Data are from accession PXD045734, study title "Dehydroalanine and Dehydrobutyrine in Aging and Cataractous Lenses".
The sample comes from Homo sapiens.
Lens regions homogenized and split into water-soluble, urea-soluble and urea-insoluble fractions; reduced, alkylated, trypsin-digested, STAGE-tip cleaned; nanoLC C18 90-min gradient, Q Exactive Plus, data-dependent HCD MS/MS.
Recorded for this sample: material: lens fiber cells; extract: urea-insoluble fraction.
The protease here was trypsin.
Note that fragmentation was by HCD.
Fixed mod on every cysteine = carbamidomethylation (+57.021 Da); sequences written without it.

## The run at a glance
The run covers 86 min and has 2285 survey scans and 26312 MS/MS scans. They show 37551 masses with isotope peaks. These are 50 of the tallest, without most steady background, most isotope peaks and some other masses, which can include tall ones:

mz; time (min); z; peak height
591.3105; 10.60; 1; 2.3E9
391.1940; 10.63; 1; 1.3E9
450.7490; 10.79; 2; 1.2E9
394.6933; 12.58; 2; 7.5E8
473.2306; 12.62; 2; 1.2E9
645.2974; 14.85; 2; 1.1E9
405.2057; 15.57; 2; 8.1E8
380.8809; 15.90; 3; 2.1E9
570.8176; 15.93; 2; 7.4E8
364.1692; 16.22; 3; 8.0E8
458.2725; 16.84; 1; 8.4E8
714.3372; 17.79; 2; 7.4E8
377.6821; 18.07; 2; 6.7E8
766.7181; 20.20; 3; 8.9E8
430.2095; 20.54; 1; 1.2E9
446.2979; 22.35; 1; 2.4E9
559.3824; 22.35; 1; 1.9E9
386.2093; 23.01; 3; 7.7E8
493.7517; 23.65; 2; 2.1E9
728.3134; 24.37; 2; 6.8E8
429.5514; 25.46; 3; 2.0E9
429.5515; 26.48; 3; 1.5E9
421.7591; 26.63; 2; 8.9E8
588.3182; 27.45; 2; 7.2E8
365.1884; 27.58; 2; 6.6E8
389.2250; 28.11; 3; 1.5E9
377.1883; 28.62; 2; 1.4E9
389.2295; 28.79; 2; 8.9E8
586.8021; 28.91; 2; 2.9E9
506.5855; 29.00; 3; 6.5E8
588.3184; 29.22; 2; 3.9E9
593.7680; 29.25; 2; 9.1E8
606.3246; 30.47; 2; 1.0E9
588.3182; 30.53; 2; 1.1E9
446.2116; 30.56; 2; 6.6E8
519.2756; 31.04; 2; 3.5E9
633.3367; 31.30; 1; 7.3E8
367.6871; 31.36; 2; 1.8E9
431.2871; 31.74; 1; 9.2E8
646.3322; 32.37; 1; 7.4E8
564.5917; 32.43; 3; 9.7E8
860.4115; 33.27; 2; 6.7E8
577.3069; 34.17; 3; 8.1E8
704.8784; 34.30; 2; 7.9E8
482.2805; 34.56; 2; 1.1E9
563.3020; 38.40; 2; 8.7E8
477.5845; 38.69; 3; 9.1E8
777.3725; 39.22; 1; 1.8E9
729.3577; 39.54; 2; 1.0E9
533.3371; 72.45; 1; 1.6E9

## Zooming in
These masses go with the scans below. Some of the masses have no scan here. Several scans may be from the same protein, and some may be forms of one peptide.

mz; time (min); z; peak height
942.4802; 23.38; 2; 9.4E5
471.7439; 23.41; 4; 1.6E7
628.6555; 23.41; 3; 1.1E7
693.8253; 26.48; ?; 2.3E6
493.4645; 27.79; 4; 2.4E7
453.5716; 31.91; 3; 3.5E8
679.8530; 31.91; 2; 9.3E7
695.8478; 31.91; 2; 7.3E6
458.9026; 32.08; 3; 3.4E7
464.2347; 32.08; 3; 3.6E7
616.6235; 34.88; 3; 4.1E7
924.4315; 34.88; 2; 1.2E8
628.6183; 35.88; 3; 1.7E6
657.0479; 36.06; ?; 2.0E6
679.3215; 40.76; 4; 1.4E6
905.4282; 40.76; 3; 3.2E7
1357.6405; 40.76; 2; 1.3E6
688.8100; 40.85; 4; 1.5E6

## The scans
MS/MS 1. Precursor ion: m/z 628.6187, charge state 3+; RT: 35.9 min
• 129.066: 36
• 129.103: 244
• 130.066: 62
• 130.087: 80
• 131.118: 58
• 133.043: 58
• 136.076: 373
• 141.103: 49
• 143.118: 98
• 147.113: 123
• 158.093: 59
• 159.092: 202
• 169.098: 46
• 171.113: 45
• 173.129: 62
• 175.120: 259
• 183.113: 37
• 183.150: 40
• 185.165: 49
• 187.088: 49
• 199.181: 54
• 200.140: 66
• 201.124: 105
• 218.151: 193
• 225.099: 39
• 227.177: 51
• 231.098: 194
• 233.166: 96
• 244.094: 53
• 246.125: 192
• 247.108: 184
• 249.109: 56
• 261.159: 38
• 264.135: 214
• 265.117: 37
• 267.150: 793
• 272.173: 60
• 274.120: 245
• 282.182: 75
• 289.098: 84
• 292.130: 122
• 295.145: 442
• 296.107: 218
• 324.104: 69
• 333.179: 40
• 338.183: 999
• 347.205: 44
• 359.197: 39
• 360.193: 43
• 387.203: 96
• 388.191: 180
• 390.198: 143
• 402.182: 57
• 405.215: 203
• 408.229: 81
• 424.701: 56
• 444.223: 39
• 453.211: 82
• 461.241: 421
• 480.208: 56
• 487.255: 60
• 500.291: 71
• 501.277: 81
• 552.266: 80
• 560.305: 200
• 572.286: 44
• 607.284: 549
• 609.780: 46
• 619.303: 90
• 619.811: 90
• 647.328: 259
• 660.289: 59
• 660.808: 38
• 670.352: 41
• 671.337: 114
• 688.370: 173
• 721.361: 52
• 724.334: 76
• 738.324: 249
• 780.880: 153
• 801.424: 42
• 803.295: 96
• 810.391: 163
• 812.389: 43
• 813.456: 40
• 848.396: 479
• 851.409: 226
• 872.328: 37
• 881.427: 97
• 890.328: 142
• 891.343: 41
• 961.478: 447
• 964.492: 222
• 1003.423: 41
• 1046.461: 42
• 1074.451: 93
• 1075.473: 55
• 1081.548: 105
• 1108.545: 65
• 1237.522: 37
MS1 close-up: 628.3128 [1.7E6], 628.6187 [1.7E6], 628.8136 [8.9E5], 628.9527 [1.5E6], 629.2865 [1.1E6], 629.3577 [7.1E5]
Best hit: CYLQTDSIAYWNATR, carrying a sodium ion in place of a proton (+21.982 Da) at an undetermined site
Match probability: 90%
Lower-ranked matches: none close
Protein: Lens fiber membrane intrinsic protein (LIM2, P55344)
Annotated peaks:
133.04  a1
136.08  immonium Y
158.09  y1-NH3
159.09  immonium W
175.12  y1
296.11  a2
324.10  b2
347.21  y3
405.22  int YLQ
444.22  y4-NH3
461.24  y4
480.21  int LQTD[Cation:Na]
609.78  y10 2+
647.33  y5
724.33  y12 2+
780.88  y13 2+
803.30  b6
810.39  y6
872.33  b7-H2O
881.43  y7
890.33  b7
1003.42  b8
1046.46  a9
1074.45  b9
1081.55  y9
1237.52  b10

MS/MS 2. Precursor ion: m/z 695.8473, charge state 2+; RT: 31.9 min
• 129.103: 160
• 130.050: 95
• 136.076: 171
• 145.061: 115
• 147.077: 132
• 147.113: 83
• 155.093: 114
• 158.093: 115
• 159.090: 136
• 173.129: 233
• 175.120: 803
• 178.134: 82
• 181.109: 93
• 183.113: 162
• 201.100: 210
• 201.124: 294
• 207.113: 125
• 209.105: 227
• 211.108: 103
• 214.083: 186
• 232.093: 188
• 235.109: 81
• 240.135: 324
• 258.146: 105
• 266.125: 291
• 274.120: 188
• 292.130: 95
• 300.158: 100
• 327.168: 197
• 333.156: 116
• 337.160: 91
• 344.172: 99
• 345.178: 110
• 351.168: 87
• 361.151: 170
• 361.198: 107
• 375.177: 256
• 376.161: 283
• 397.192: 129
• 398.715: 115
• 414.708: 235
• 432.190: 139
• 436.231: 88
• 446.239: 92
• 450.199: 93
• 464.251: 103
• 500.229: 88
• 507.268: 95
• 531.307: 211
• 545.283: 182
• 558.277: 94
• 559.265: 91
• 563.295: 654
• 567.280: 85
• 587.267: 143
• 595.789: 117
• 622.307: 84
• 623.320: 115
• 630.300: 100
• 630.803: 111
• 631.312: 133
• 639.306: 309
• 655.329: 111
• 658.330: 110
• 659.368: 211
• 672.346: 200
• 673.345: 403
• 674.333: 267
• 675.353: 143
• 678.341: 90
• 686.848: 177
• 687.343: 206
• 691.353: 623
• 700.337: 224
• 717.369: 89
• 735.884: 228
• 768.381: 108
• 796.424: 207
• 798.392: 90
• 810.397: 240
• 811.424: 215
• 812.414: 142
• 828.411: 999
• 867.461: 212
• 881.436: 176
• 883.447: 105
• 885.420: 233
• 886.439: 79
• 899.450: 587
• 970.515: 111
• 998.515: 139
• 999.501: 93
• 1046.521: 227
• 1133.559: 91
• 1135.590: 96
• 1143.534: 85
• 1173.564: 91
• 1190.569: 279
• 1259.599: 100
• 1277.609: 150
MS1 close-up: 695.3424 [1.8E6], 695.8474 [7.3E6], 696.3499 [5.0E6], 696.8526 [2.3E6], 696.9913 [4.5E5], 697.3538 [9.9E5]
Best hit: LSGSFAHQGLW[Dioxidation]R
Match probability: 80%
Lower-ranked matches: other (20%)
Protein: Lens fiber membrane intrinsic protein (LIM2, P55344), if the peptide is right
Annotated peaks:
145.06  int SG
158.09  y1-NH3
159.09  immonium W
173.13  a2
175.12  y1
181.11  int AH-CO
183.11  b2-H2O
201.12  b2
207.11  int SF-CO
209.11  int AH
214.08  int SGS-H2O
232.09  int SGS
235.11  int SF
240.14  b3-H2O
258.15  b3
266.13  int HQ
274.12  int GSF-H2O
292.13  int GSF
327.17  b4-H2O
345.18  b4
375.18  y2-H2O
376.16  y2-NH3
414.71  b8 2+
436.23  int HQGL
545.28  y4-H2O
558.28  y9-H2O 2+
563.30  y4
567.28  y9 2+
595.79  y10 2+
630.30  y11-H2O 2+
630.80  y11-H2O 2+ M+1
639.31  y11 2+
672.35  a7
674.33  y5-NH3
686.85  precursor-H2O 2+
687.34  precursor-NH3 2+
691.35  y5
700.34  b7
810.40  b8-H2O
828.41  b8
885.42  b9
899.45  y7
970.52  a10
998.52  b10
1046.52  y8
1133.56  y9
1190.57  y10
1259.60  y11-H2O
1277.61  y11

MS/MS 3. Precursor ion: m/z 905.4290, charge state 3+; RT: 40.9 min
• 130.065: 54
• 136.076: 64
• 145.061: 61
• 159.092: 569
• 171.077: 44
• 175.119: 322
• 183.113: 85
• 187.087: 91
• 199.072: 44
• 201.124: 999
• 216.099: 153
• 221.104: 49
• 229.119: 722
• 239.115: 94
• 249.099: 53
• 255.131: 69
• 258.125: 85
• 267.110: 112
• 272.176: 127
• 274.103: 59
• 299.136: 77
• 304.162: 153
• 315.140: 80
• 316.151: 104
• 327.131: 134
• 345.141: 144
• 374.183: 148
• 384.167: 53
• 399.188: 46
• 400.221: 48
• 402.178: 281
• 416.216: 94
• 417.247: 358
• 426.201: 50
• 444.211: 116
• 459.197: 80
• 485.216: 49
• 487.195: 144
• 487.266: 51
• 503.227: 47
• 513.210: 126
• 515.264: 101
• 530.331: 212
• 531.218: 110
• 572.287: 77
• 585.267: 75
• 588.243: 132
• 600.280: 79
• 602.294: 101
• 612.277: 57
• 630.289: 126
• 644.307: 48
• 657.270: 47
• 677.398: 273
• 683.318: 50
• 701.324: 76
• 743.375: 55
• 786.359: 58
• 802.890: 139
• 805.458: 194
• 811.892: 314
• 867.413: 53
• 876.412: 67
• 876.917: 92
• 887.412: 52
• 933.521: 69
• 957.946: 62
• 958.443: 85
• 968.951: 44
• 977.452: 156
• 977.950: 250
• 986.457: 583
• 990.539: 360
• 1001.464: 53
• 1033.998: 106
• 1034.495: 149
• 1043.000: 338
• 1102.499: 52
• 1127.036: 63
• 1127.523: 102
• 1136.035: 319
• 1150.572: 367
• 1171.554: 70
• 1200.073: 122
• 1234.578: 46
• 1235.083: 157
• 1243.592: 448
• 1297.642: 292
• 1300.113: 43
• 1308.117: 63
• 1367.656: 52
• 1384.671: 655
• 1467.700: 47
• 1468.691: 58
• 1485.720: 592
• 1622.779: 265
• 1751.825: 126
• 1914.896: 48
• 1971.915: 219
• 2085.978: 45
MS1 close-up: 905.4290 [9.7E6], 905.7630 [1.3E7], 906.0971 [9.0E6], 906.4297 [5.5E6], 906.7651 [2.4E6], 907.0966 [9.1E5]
Best hit: VESGAWIGYEHTSFCGQQFILER
Match probability: 99%
Lower-ranked matches: none close
Protein: Beta-crystallin A3 (CRYBA1, P05813)
Annotated peaks:
136.08  immonium Y
145.06  int SG
159.09  immonium W
175.12  y1
201.12  a2
216.10  int SGA
221.10  int HT-H2O
229.12  b2
239.12  int HT
249.10  int EH-H2O
258.13  int AW
267.11  int EH
274.10  int ESG
304.16  y2
316.15  b3
345.14  int ESGA
400.22  y3-NH3
402.18  int SGAW
416.22  a5
417.25  y3
426.20  b5-H2O
444.21  b5
487.20  int GYEH
530.33  y4
531.22  int YEHT
602.29  a6
612.28  b6-H2O
630.29  b6
677.40  y5
743.38  b7
802.89  y13-H2O 2+
805.46  y6
811.89  y13 2+
867.41  y14-H2O 2+
876.41  y14 2+
876.92  y14 2+ M+1
933.52  y7
957.95  y15 2+
958.44  y15 2+ M+1
977.45  y16-H2O 2+
977.95  y16-NH3 2+
986.46  y16 2+
990.54  y8
1034.00  y17-H2O 2+
1034.50  y17-NH3 2+
1043.00  y17 2+
1127.04  y18-H2O 2+
1127.52  y18-NH3 2+
1136.04  y18 2+
1150.57  y9
1171.55  y19 2+
1200.07  y20 2+
1234.58  y21-H2O 2+
1235.08  y21-NH3 2+
1243.59  y21 2+
1297.64  y10
1308.12  y22 2+
1367.66  y11-NH3
1384.67  y11
1467.70  y12-H2O
1468.69  y12-NH3
1485.72  y12
1622.78  y13
1751.83  y14
1914.90  y15
1971.92  y16

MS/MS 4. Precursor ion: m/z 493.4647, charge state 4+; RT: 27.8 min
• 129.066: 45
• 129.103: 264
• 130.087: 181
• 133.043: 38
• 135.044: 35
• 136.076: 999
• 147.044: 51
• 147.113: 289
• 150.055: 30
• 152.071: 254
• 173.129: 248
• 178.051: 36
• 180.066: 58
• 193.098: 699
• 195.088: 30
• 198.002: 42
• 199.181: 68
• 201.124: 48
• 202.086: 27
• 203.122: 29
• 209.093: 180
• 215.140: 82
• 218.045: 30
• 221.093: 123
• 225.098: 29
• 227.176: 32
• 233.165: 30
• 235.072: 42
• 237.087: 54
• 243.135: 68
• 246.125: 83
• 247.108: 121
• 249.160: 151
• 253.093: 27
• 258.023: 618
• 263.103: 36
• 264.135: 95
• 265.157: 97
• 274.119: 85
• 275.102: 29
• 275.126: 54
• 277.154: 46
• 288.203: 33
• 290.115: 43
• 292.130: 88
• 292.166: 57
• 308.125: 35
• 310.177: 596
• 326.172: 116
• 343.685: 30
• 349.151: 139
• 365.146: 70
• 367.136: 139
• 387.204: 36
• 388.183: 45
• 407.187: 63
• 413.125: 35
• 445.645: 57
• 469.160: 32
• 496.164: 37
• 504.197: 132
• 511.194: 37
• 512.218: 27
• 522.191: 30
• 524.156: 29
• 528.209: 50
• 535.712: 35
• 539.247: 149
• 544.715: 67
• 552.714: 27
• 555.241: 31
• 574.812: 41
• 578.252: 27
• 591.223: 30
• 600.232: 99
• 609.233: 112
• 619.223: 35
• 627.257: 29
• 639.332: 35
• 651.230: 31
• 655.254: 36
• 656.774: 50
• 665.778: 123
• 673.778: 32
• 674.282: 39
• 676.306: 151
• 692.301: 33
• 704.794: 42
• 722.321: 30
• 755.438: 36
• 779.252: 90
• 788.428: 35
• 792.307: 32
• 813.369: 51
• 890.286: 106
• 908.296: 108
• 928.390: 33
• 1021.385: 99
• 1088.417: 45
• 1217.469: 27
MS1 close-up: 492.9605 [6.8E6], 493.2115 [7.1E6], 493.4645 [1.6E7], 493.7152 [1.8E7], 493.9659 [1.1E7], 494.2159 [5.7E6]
Best hit: unknown

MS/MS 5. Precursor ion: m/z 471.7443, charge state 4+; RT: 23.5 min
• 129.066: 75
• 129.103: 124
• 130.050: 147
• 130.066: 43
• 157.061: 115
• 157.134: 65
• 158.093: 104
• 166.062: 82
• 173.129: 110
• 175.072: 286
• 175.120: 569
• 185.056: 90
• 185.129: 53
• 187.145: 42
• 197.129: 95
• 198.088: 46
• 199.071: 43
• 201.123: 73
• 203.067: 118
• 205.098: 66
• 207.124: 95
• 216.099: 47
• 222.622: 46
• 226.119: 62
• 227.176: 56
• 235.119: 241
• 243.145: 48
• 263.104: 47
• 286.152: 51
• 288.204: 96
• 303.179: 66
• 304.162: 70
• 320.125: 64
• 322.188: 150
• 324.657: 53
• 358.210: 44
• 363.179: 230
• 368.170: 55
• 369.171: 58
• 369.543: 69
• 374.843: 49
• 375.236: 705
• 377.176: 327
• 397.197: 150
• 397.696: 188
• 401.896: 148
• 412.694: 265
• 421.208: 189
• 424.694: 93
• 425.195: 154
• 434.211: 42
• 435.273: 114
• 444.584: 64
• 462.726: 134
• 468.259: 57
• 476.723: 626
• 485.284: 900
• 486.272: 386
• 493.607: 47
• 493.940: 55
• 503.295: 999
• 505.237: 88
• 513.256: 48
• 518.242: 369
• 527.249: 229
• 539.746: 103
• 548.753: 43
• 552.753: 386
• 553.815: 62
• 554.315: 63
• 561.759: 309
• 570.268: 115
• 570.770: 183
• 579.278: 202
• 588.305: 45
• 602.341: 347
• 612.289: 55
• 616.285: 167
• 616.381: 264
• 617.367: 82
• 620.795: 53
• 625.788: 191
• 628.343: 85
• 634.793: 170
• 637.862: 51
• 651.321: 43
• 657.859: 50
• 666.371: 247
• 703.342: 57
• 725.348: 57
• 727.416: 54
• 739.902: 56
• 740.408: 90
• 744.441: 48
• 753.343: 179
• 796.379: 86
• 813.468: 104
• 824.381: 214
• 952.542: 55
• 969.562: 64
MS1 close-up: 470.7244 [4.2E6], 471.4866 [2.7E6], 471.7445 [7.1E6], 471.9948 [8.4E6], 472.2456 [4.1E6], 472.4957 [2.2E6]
Best hit: REWGSHAQTSQIQSIR
Match probability: 99%
Lower-ranked matches: none close
Protein: Beta-crystallin A3 (CRYBA1, P05813)
Annotated peaks:
158.09  y1-NH3
173.13  int SI-CO
175.12  y1
198.09  int SQ-H2O
201.12  int SI
216.10  int SQ
243.15  y4-H2O 2+
286.15  b2
288.20  y2
358.21  y3-NH3
368.17  b6-H2O 2+
375.24  y3
377.18  b6 2+
412.69  b7 2+
476.72  b8 2+
485.28  y4-H2O
486.27  y4-NH3
503.30  y4
518.24  b9-H2O 2+
527.25  b9 2+
561.76  b10-H2O 2+
570.77  b10 2+
616.29  b5
616.38  y5
625.79  b11-H2O 2+
634.79  b11 2+
725.35  a6
727.42  y6-NH3
744.44  y6
753.34  b6
824.38  b7

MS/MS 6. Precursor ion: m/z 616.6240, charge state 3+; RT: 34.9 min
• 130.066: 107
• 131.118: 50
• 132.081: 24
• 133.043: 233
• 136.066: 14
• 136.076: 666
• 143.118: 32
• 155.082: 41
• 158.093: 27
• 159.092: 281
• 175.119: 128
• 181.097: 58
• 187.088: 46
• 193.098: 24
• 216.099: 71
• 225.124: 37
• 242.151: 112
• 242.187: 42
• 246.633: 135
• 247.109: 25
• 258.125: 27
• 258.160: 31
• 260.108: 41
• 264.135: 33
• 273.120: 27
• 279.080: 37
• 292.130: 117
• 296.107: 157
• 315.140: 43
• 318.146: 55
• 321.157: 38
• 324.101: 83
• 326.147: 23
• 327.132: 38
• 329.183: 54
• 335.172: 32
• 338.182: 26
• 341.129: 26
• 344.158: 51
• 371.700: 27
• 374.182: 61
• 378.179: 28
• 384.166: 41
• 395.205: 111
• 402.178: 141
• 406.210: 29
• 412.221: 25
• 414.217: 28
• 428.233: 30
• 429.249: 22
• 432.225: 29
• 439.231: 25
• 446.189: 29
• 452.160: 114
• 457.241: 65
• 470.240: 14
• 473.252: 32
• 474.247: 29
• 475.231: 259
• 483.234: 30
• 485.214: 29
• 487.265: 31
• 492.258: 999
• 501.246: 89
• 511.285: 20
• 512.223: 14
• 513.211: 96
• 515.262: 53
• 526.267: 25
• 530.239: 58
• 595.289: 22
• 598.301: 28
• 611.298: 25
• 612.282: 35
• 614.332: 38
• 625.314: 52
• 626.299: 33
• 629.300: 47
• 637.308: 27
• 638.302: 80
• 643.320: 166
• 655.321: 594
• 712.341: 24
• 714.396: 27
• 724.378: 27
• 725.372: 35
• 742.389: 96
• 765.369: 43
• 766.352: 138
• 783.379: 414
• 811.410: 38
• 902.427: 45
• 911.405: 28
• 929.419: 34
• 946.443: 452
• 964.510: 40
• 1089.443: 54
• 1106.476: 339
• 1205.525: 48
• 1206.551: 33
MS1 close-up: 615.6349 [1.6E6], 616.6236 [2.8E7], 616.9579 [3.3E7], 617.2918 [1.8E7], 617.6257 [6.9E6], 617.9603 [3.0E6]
Best hit: IQSGAWVCYQYPGYR
Match probability: 99%
Lower-ranked matches: none close
Protein: Beta-crystallin A3 (CRYBA1, P05813)
Annotated peaks:
133.04  immonium C(cam)
136.08  immonium Y
155.08  int PG
158.09  y1-NH3
159.09  immonium W
175.12  y1
216.10  int QS
225.12  b2-NH3
242.15  b2
246.63  y4 2+
258.13  int AW
260.11  int VC
264.14  int YQ-CO
273.12  int QSG
292.13  int YQ
296.11  int CY-CO
318.15  int YPG
321.16  y2-NH3
324.10  int CY
329.18  b3
338.18  y2
344.16  int QSGA
378.18  y3-NH3
395.21  y3
402.18  int SGAW
414.22  int GAWV
429.25  a5
439.23  b5-H2O
446.19  int WVC
452.16  int CYQ
457.24  b5
474.25  y4-H2O
475.23  y4-NH3
492.26  y4
625.31  b6-H2O
626.30  b6-NH3
643.32  b6
655.32  y5
714.40  a7
724.38  b7-H2O
742.39  b7
766.35  y6-NH3
783.38  y6
902.43  b8
929.42  y7-NH3
946.44  y7
1089.44  y8-NH3
1106.48  y8

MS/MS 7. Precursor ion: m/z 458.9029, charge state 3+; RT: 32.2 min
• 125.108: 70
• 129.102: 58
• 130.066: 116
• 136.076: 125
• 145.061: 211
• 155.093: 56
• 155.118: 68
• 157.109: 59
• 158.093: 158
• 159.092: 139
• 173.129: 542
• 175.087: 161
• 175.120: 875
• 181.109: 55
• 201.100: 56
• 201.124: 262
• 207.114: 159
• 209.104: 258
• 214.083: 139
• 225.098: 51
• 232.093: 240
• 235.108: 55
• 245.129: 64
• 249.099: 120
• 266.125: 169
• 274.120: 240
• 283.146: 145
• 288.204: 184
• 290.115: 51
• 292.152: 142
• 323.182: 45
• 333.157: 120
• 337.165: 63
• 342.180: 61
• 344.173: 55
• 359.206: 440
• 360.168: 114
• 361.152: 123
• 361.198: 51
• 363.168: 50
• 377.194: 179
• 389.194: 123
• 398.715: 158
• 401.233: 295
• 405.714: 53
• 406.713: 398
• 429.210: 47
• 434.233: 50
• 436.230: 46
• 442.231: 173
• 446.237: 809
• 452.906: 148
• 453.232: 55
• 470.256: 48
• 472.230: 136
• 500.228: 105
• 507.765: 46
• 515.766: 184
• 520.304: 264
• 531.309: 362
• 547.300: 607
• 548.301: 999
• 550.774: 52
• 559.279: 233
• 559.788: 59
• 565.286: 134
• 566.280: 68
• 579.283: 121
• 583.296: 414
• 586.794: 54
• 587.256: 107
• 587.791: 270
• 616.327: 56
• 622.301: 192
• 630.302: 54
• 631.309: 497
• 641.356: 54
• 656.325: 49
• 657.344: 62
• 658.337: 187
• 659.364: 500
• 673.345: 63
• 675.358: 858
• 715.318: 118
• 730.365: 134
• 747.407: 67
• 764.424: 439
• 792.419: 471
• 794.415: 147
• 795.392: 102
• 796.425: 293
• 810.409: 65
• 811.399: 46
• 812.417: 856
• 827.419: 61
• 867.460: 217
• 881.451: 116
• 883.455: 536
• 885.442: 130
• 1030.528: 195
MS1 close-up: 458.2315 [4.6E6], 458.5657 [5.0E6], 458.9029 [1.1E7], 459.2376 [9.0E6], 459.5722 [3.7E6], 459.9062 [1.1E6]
Best hit: LSGSFAHQGLW[Oxidation]R
Match probability: 70%
Lower-ranked matches: other (30%)
Protein: Lens fiber membrane intrinsic protein (LIM2, P55344), if the peptide is right
Annotated peaks:
145.06  int SG
157.11  y1-H2O
158.09  y1-NH3
159.09  immonium W
173.13  a2
175.12  y1
181.11  int AH-CO
201.12  b2
207.11  int SF-CO
209.10  int AH
214.08  int SGS-H2O
232.09  int SGS
235.11  int SF
266.13  int HQ
337.17  int AHQ
360.17  y2-NH3
363.17  int GSFA
377.19  y2
406.71  y6 2+
436.23  int HQGL
442.23  y7 2+
453.23  precursor-NH3 3+
515.77  y8 2+
547.30  y4
550.77  y9-NH3 2+
559.28  y9 2+
579.28  y10-NH3 2+
587.79  y10 2+
622.30  y11-H2O 2+
631.31  y11 2+
658.34  y5-NH3
675.36  y5
795.39  y6-NH3
812.42  y6
883.46  y7
1030.53  y8

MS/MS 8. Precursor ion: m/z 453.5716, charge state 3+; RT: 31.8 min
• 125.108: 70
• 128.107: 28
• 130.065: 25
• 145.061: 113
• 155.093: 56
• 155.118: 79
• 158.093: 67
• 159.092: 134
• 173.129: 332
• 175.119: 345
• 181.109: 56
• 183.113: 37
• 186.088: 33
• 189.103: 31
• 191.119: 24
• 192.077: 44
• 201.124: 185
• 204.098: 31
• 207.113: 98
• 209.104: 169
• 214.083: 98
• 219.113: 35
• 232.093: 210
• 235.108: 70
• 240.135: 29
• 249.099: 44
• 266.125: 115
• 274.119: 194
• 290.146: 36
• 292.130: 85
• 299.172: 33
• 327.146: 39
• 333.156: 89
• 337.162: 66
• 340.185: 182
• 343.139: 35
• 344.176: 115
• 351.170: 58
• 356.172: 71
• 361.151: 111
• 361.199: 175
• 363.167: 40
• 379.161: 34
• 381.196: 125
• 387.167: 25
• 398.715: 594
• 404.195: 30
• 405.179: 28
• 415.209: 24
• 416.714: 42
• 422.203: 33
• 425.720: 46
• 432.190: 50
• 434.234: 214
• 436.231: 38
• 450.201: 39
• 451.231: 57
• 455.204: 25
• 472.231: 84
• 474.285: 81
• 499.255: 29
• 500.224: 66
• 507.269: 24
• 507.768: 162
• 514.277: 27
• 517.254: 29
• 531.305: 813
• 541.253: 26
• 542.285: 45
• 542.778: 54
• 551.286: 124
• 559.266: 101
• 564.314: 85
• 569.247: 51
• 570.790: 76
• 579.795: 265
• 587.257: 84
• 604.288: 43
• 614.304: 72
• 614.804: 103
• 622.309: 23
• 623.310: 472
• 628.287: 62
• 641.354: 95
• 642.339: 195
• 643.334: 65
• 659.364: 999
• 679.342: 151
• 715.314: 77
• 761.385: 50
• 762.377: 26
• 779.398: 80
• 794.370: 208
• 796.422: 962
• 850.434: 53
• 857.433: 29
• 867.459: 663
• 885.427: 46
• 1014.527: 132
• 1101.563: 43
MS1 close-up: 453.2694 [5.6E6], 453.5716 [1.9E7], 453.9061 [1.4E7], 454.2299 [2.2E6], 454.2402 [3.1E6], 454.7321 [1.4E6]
Best hit: LSGSFAHQGLWR
Match probability: 99%
Lower-ranked matches: none close
Protein: Lens fiber membrane intrinsic protein (LIM2, P55344)
Annotated peaks:
145.06  int SG
158.09  y1-NH3
159.09  immonium W
173.13  a2
175.12  y1
181.11  int AH-CO
183.11  b2-H2O
186.09  int QG
191.12  int FA-CO
201.12  b2
207.11  int SF-CO
209.10  int AH
214.08  int SGS-H2O
219.11  int FA
232.09  int SGS
235.11  int SF
240.14  b3-H2O
266.13  int HQ
274.12  int GSF-H2O
292.13  int GSF
299.17  int QGL
337.16  int AHQ
344.18  y2-NH3
356.17  int FAH
361.20  y2
363.17  int GSFA
379.16  int SGSF
398.72  y6 2+
425.72  y7-NH3 2+
434.23  y7 2+
436.23  int HQGL
474.29  y3
499.26  y8-NH3 2+
507.77  y8 2+
514.28  y4-NH3
531.31  y4
551.29  y9 2+
570.79  y10-H2O 2+
579.80  y10 2+
614.30  y11-H2O 2+
614.80  y11-NH3 2+
623.31  y11 2+
642.34  y5-NH3
659.36  y5
779.40  y6-NH3
796.42  y6
850.43  y7-NH3
857.43  a9
867.46  y7
885.43  b9
1014.53  y8
1101.56  y9

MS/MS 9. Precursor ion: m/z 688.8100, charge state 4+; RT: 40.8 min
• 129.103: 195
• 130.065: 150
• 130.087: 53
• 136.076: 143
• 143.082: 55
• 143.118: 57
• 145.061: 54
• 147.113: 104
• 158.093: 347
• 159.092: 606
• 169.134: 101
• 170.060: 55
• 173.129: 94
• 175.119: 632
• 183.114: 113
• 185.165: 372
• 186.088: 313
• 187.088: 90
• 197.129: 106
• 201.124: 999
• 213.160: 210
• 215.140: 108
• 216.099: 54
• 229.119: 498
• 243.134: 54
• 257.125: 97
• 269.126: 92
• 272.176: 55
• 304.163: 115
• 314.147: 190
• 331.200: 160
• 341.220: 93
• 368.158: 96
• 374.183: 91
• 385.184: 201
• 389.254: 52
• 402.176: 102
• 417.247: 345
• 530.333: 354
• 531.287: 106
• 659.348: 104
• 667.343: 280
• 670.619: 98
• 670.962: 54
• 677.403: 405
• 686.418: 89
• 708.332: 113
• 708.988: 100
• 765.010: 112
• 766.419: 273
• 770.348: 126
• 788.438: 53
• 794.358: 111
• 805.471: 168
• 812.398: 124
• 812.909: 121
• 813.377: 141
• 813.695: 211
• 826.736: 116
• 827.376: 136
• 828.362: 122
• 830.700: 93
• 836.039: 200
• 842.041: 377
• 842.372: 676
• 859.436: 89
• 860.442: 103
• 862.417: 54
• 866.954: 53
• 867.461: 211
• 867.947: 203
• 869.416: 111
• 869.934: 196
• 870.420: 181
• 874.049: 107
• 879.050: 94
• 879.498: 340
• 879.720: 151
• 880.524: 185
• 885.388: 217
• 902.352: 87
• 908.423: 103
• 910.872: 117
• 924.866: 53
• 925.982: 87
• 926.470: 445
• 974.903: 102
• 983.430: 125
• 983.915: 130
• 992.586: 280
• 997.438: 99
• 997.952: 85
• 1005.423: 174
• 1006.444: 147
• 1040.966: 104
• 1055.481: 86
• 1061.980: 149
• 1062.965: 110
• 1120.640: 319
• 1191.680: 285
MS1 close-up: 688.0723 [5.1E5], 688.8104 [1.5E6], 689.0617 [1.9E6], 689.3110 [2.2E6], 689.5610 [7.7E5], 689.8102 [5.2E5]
Best hit: VESGAWIGYEHTSFCGQQFILER + a calcium ion in place of two protons (+37.947 Da) (site open)
Match probability: 40%
Lower-ranked matches: other (60%)
Protein: Beta-crystallin A3 (CRYBA1, P05813), if the peptide is right
Annotated peaks:
136.08  immonium Y
158.09  y1-NH3
159.09  immonium W
175.12  y1
201.12  a2
216.10  int SGA
229.12  b2
304.16  y2
314.15  int GQQ
402.18  int SGAW
417.25  y3
530.33  y4
670.62  y16 3+
677.40  y5
770.35  y18 3+
788.44  y6-NH3
805.47  y6
842.04  y21 3+
842.37  y21 3+ M+1
1005.42  y16 2+
1061.98  y17 2+

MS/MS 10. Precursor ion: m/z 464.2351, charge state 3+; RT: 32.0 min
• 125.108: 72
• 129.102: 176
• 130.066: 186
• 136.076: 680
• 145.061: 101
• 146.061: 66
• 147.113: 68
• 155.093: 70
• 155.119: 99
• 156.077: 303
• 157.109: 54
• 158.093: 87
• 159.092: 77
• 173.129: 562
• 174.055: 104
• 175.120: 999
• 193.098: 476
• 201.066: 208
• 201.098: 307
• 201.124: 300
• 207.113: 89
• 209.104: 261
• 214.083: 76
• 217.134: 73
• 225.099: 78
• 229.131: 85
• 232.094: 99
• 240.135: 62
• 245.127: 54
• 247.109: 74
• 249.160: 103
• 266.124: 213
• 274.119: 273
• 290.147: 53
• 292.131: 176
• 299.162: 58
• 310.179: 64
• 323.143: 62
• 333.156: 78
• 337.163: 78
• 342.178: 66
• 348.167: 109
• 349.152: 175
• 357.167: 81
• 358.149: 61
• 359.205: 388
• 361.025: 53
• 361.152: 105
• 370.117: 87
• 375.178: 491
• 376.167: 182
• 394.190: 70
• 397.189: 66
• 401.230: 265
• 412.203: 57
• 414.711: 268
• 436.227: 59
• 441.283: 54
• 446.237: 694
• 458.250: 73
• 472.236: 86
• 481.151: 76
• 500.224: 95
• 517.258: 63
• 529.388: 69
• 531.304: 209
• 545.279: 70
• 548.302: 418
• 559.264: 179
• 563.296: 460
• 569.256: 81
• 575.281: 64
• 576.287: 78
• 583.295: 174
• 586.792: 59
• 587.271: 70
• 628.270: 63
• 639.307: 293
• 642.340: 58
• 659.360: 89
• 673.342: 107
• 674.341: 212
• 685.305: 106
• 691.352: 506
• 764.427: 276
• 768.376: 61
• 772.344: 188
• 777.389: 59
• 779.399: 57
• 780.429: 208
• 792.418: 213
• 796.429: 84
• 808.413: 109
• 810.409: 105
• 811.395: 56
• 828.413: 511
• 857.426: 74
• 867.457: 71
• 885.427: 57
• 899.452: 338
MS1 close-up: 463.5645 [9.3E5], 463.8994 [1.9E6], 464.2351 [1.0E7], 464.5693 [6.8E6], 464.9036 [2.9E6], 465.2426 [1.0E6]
Relative to scan 8, this peptide measures about 31.99 Da heavier. The peaks in common include scan 8's b2, b9 and y1. Moved by the same mass, divided by the ion's charge: that scan's y4 to 563.30, y5 to 691.35, y7 to 899.45, y11 2+ to 639.31.
Best hit: LSGSFAHQGLW[Dioxidation]R
Match probability: 90%
Lower-ranked matches: none close
Protein: Lens fiber membrane intrinsic protein (LIM2, P55344)
Annotated peaks:
157.11  y1-H2O
158.09  y1-NH3
159.09  immonium W
173.13  a2
175.12  y1
201.12  b2
214.08  int SGS-H2O
232.09  int SGS
240.14  b3-H2O
245.13  y3-NH3 2+
274.12  int GSF-H2O
292.13  int GSF
337.16  int AHQ
375.18  y2-H2O
376.17  y2-NH3
414.71  b8 2+
545.28  b6-H2O
563.30  y4
586.79  y10-H2O 2+
587.27  y10-NH3 2+
639.31  y11 2+
691.35  y5
811.40  y6-NH3
828.41  b8
857.43  a9
885.43  b9
899.45  y7

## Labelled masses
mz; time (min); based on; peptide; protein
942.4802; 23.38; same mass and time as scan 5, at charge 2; REWGSHAQTSQIQSIR; CRYBA1
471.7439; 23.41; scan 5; REWGSHAQTSQIQSIR; CRYBA1
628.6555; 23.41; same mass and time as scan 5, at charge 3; REWGSHAQTSQIQSIR; CRYBA1
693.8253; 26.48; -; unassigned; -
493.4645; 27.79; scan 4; unassigned; -
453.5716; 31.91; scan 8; LSGSFAHQGLWR; LIM2
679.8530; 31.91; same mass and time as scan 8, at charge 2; LSGSFAHQGLWR; LIM2
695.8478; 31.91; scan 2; LSGSFAHQGLW[Dioxidation]R (uncertain); LIM2, if the peptide is right
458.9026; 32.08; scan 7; LSGSFAHQGLW[Oxidation]R (uncertain); LIM2, if the peptide is right
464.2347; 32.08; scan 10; LSGSFAHQGLW[Dioxidation]R; LIM2
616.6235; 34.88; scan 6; IQSGAWVCYQYPGYR; CRYBA1
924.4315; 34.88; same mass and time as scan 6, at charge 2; IQSGAWVCYQYPGYR; CRYBA1
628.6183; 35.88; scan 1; CYLQTDSIAYWNATR with a sodium ion in place of a proton (+21.982 Da); the site is not settled; LIM2
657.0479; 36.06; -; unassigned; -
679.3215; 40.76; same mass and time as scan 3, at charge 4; VESGAWIGYEHTSFCGQQFILER; CRYBA1
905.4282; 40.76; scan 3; VESGAWIGYEHTSFCGQQFILER; CRYBA1
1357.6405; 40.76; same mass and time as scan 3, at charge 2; VESGAWIGYEHTSFCGQQFILER; CRYBA1
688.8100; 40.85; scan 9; VESGAWIGYEHTSFCGQQFILER + a calcium ion in place of two protons (+37.947 Da) (site open) (only a guess); CRYBA1, if the peptide is right

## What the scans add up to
- Scans 1, 8 and 10: 2 peptides of Lens fiber membrane intrinsic protein (LIM2, P55344). These scans cover residues 33-44 and 51-65 of its 173 residues. Scans 2 and 7 may belong here too.
- Scans 3, 5 and 6: 3 peptides of Beta-crystallin A3 (CRYBA1, P05813). These scans cover residues 68-90, 163-177 and 196-211 of its 215 residues. Scan 9 may belong here too.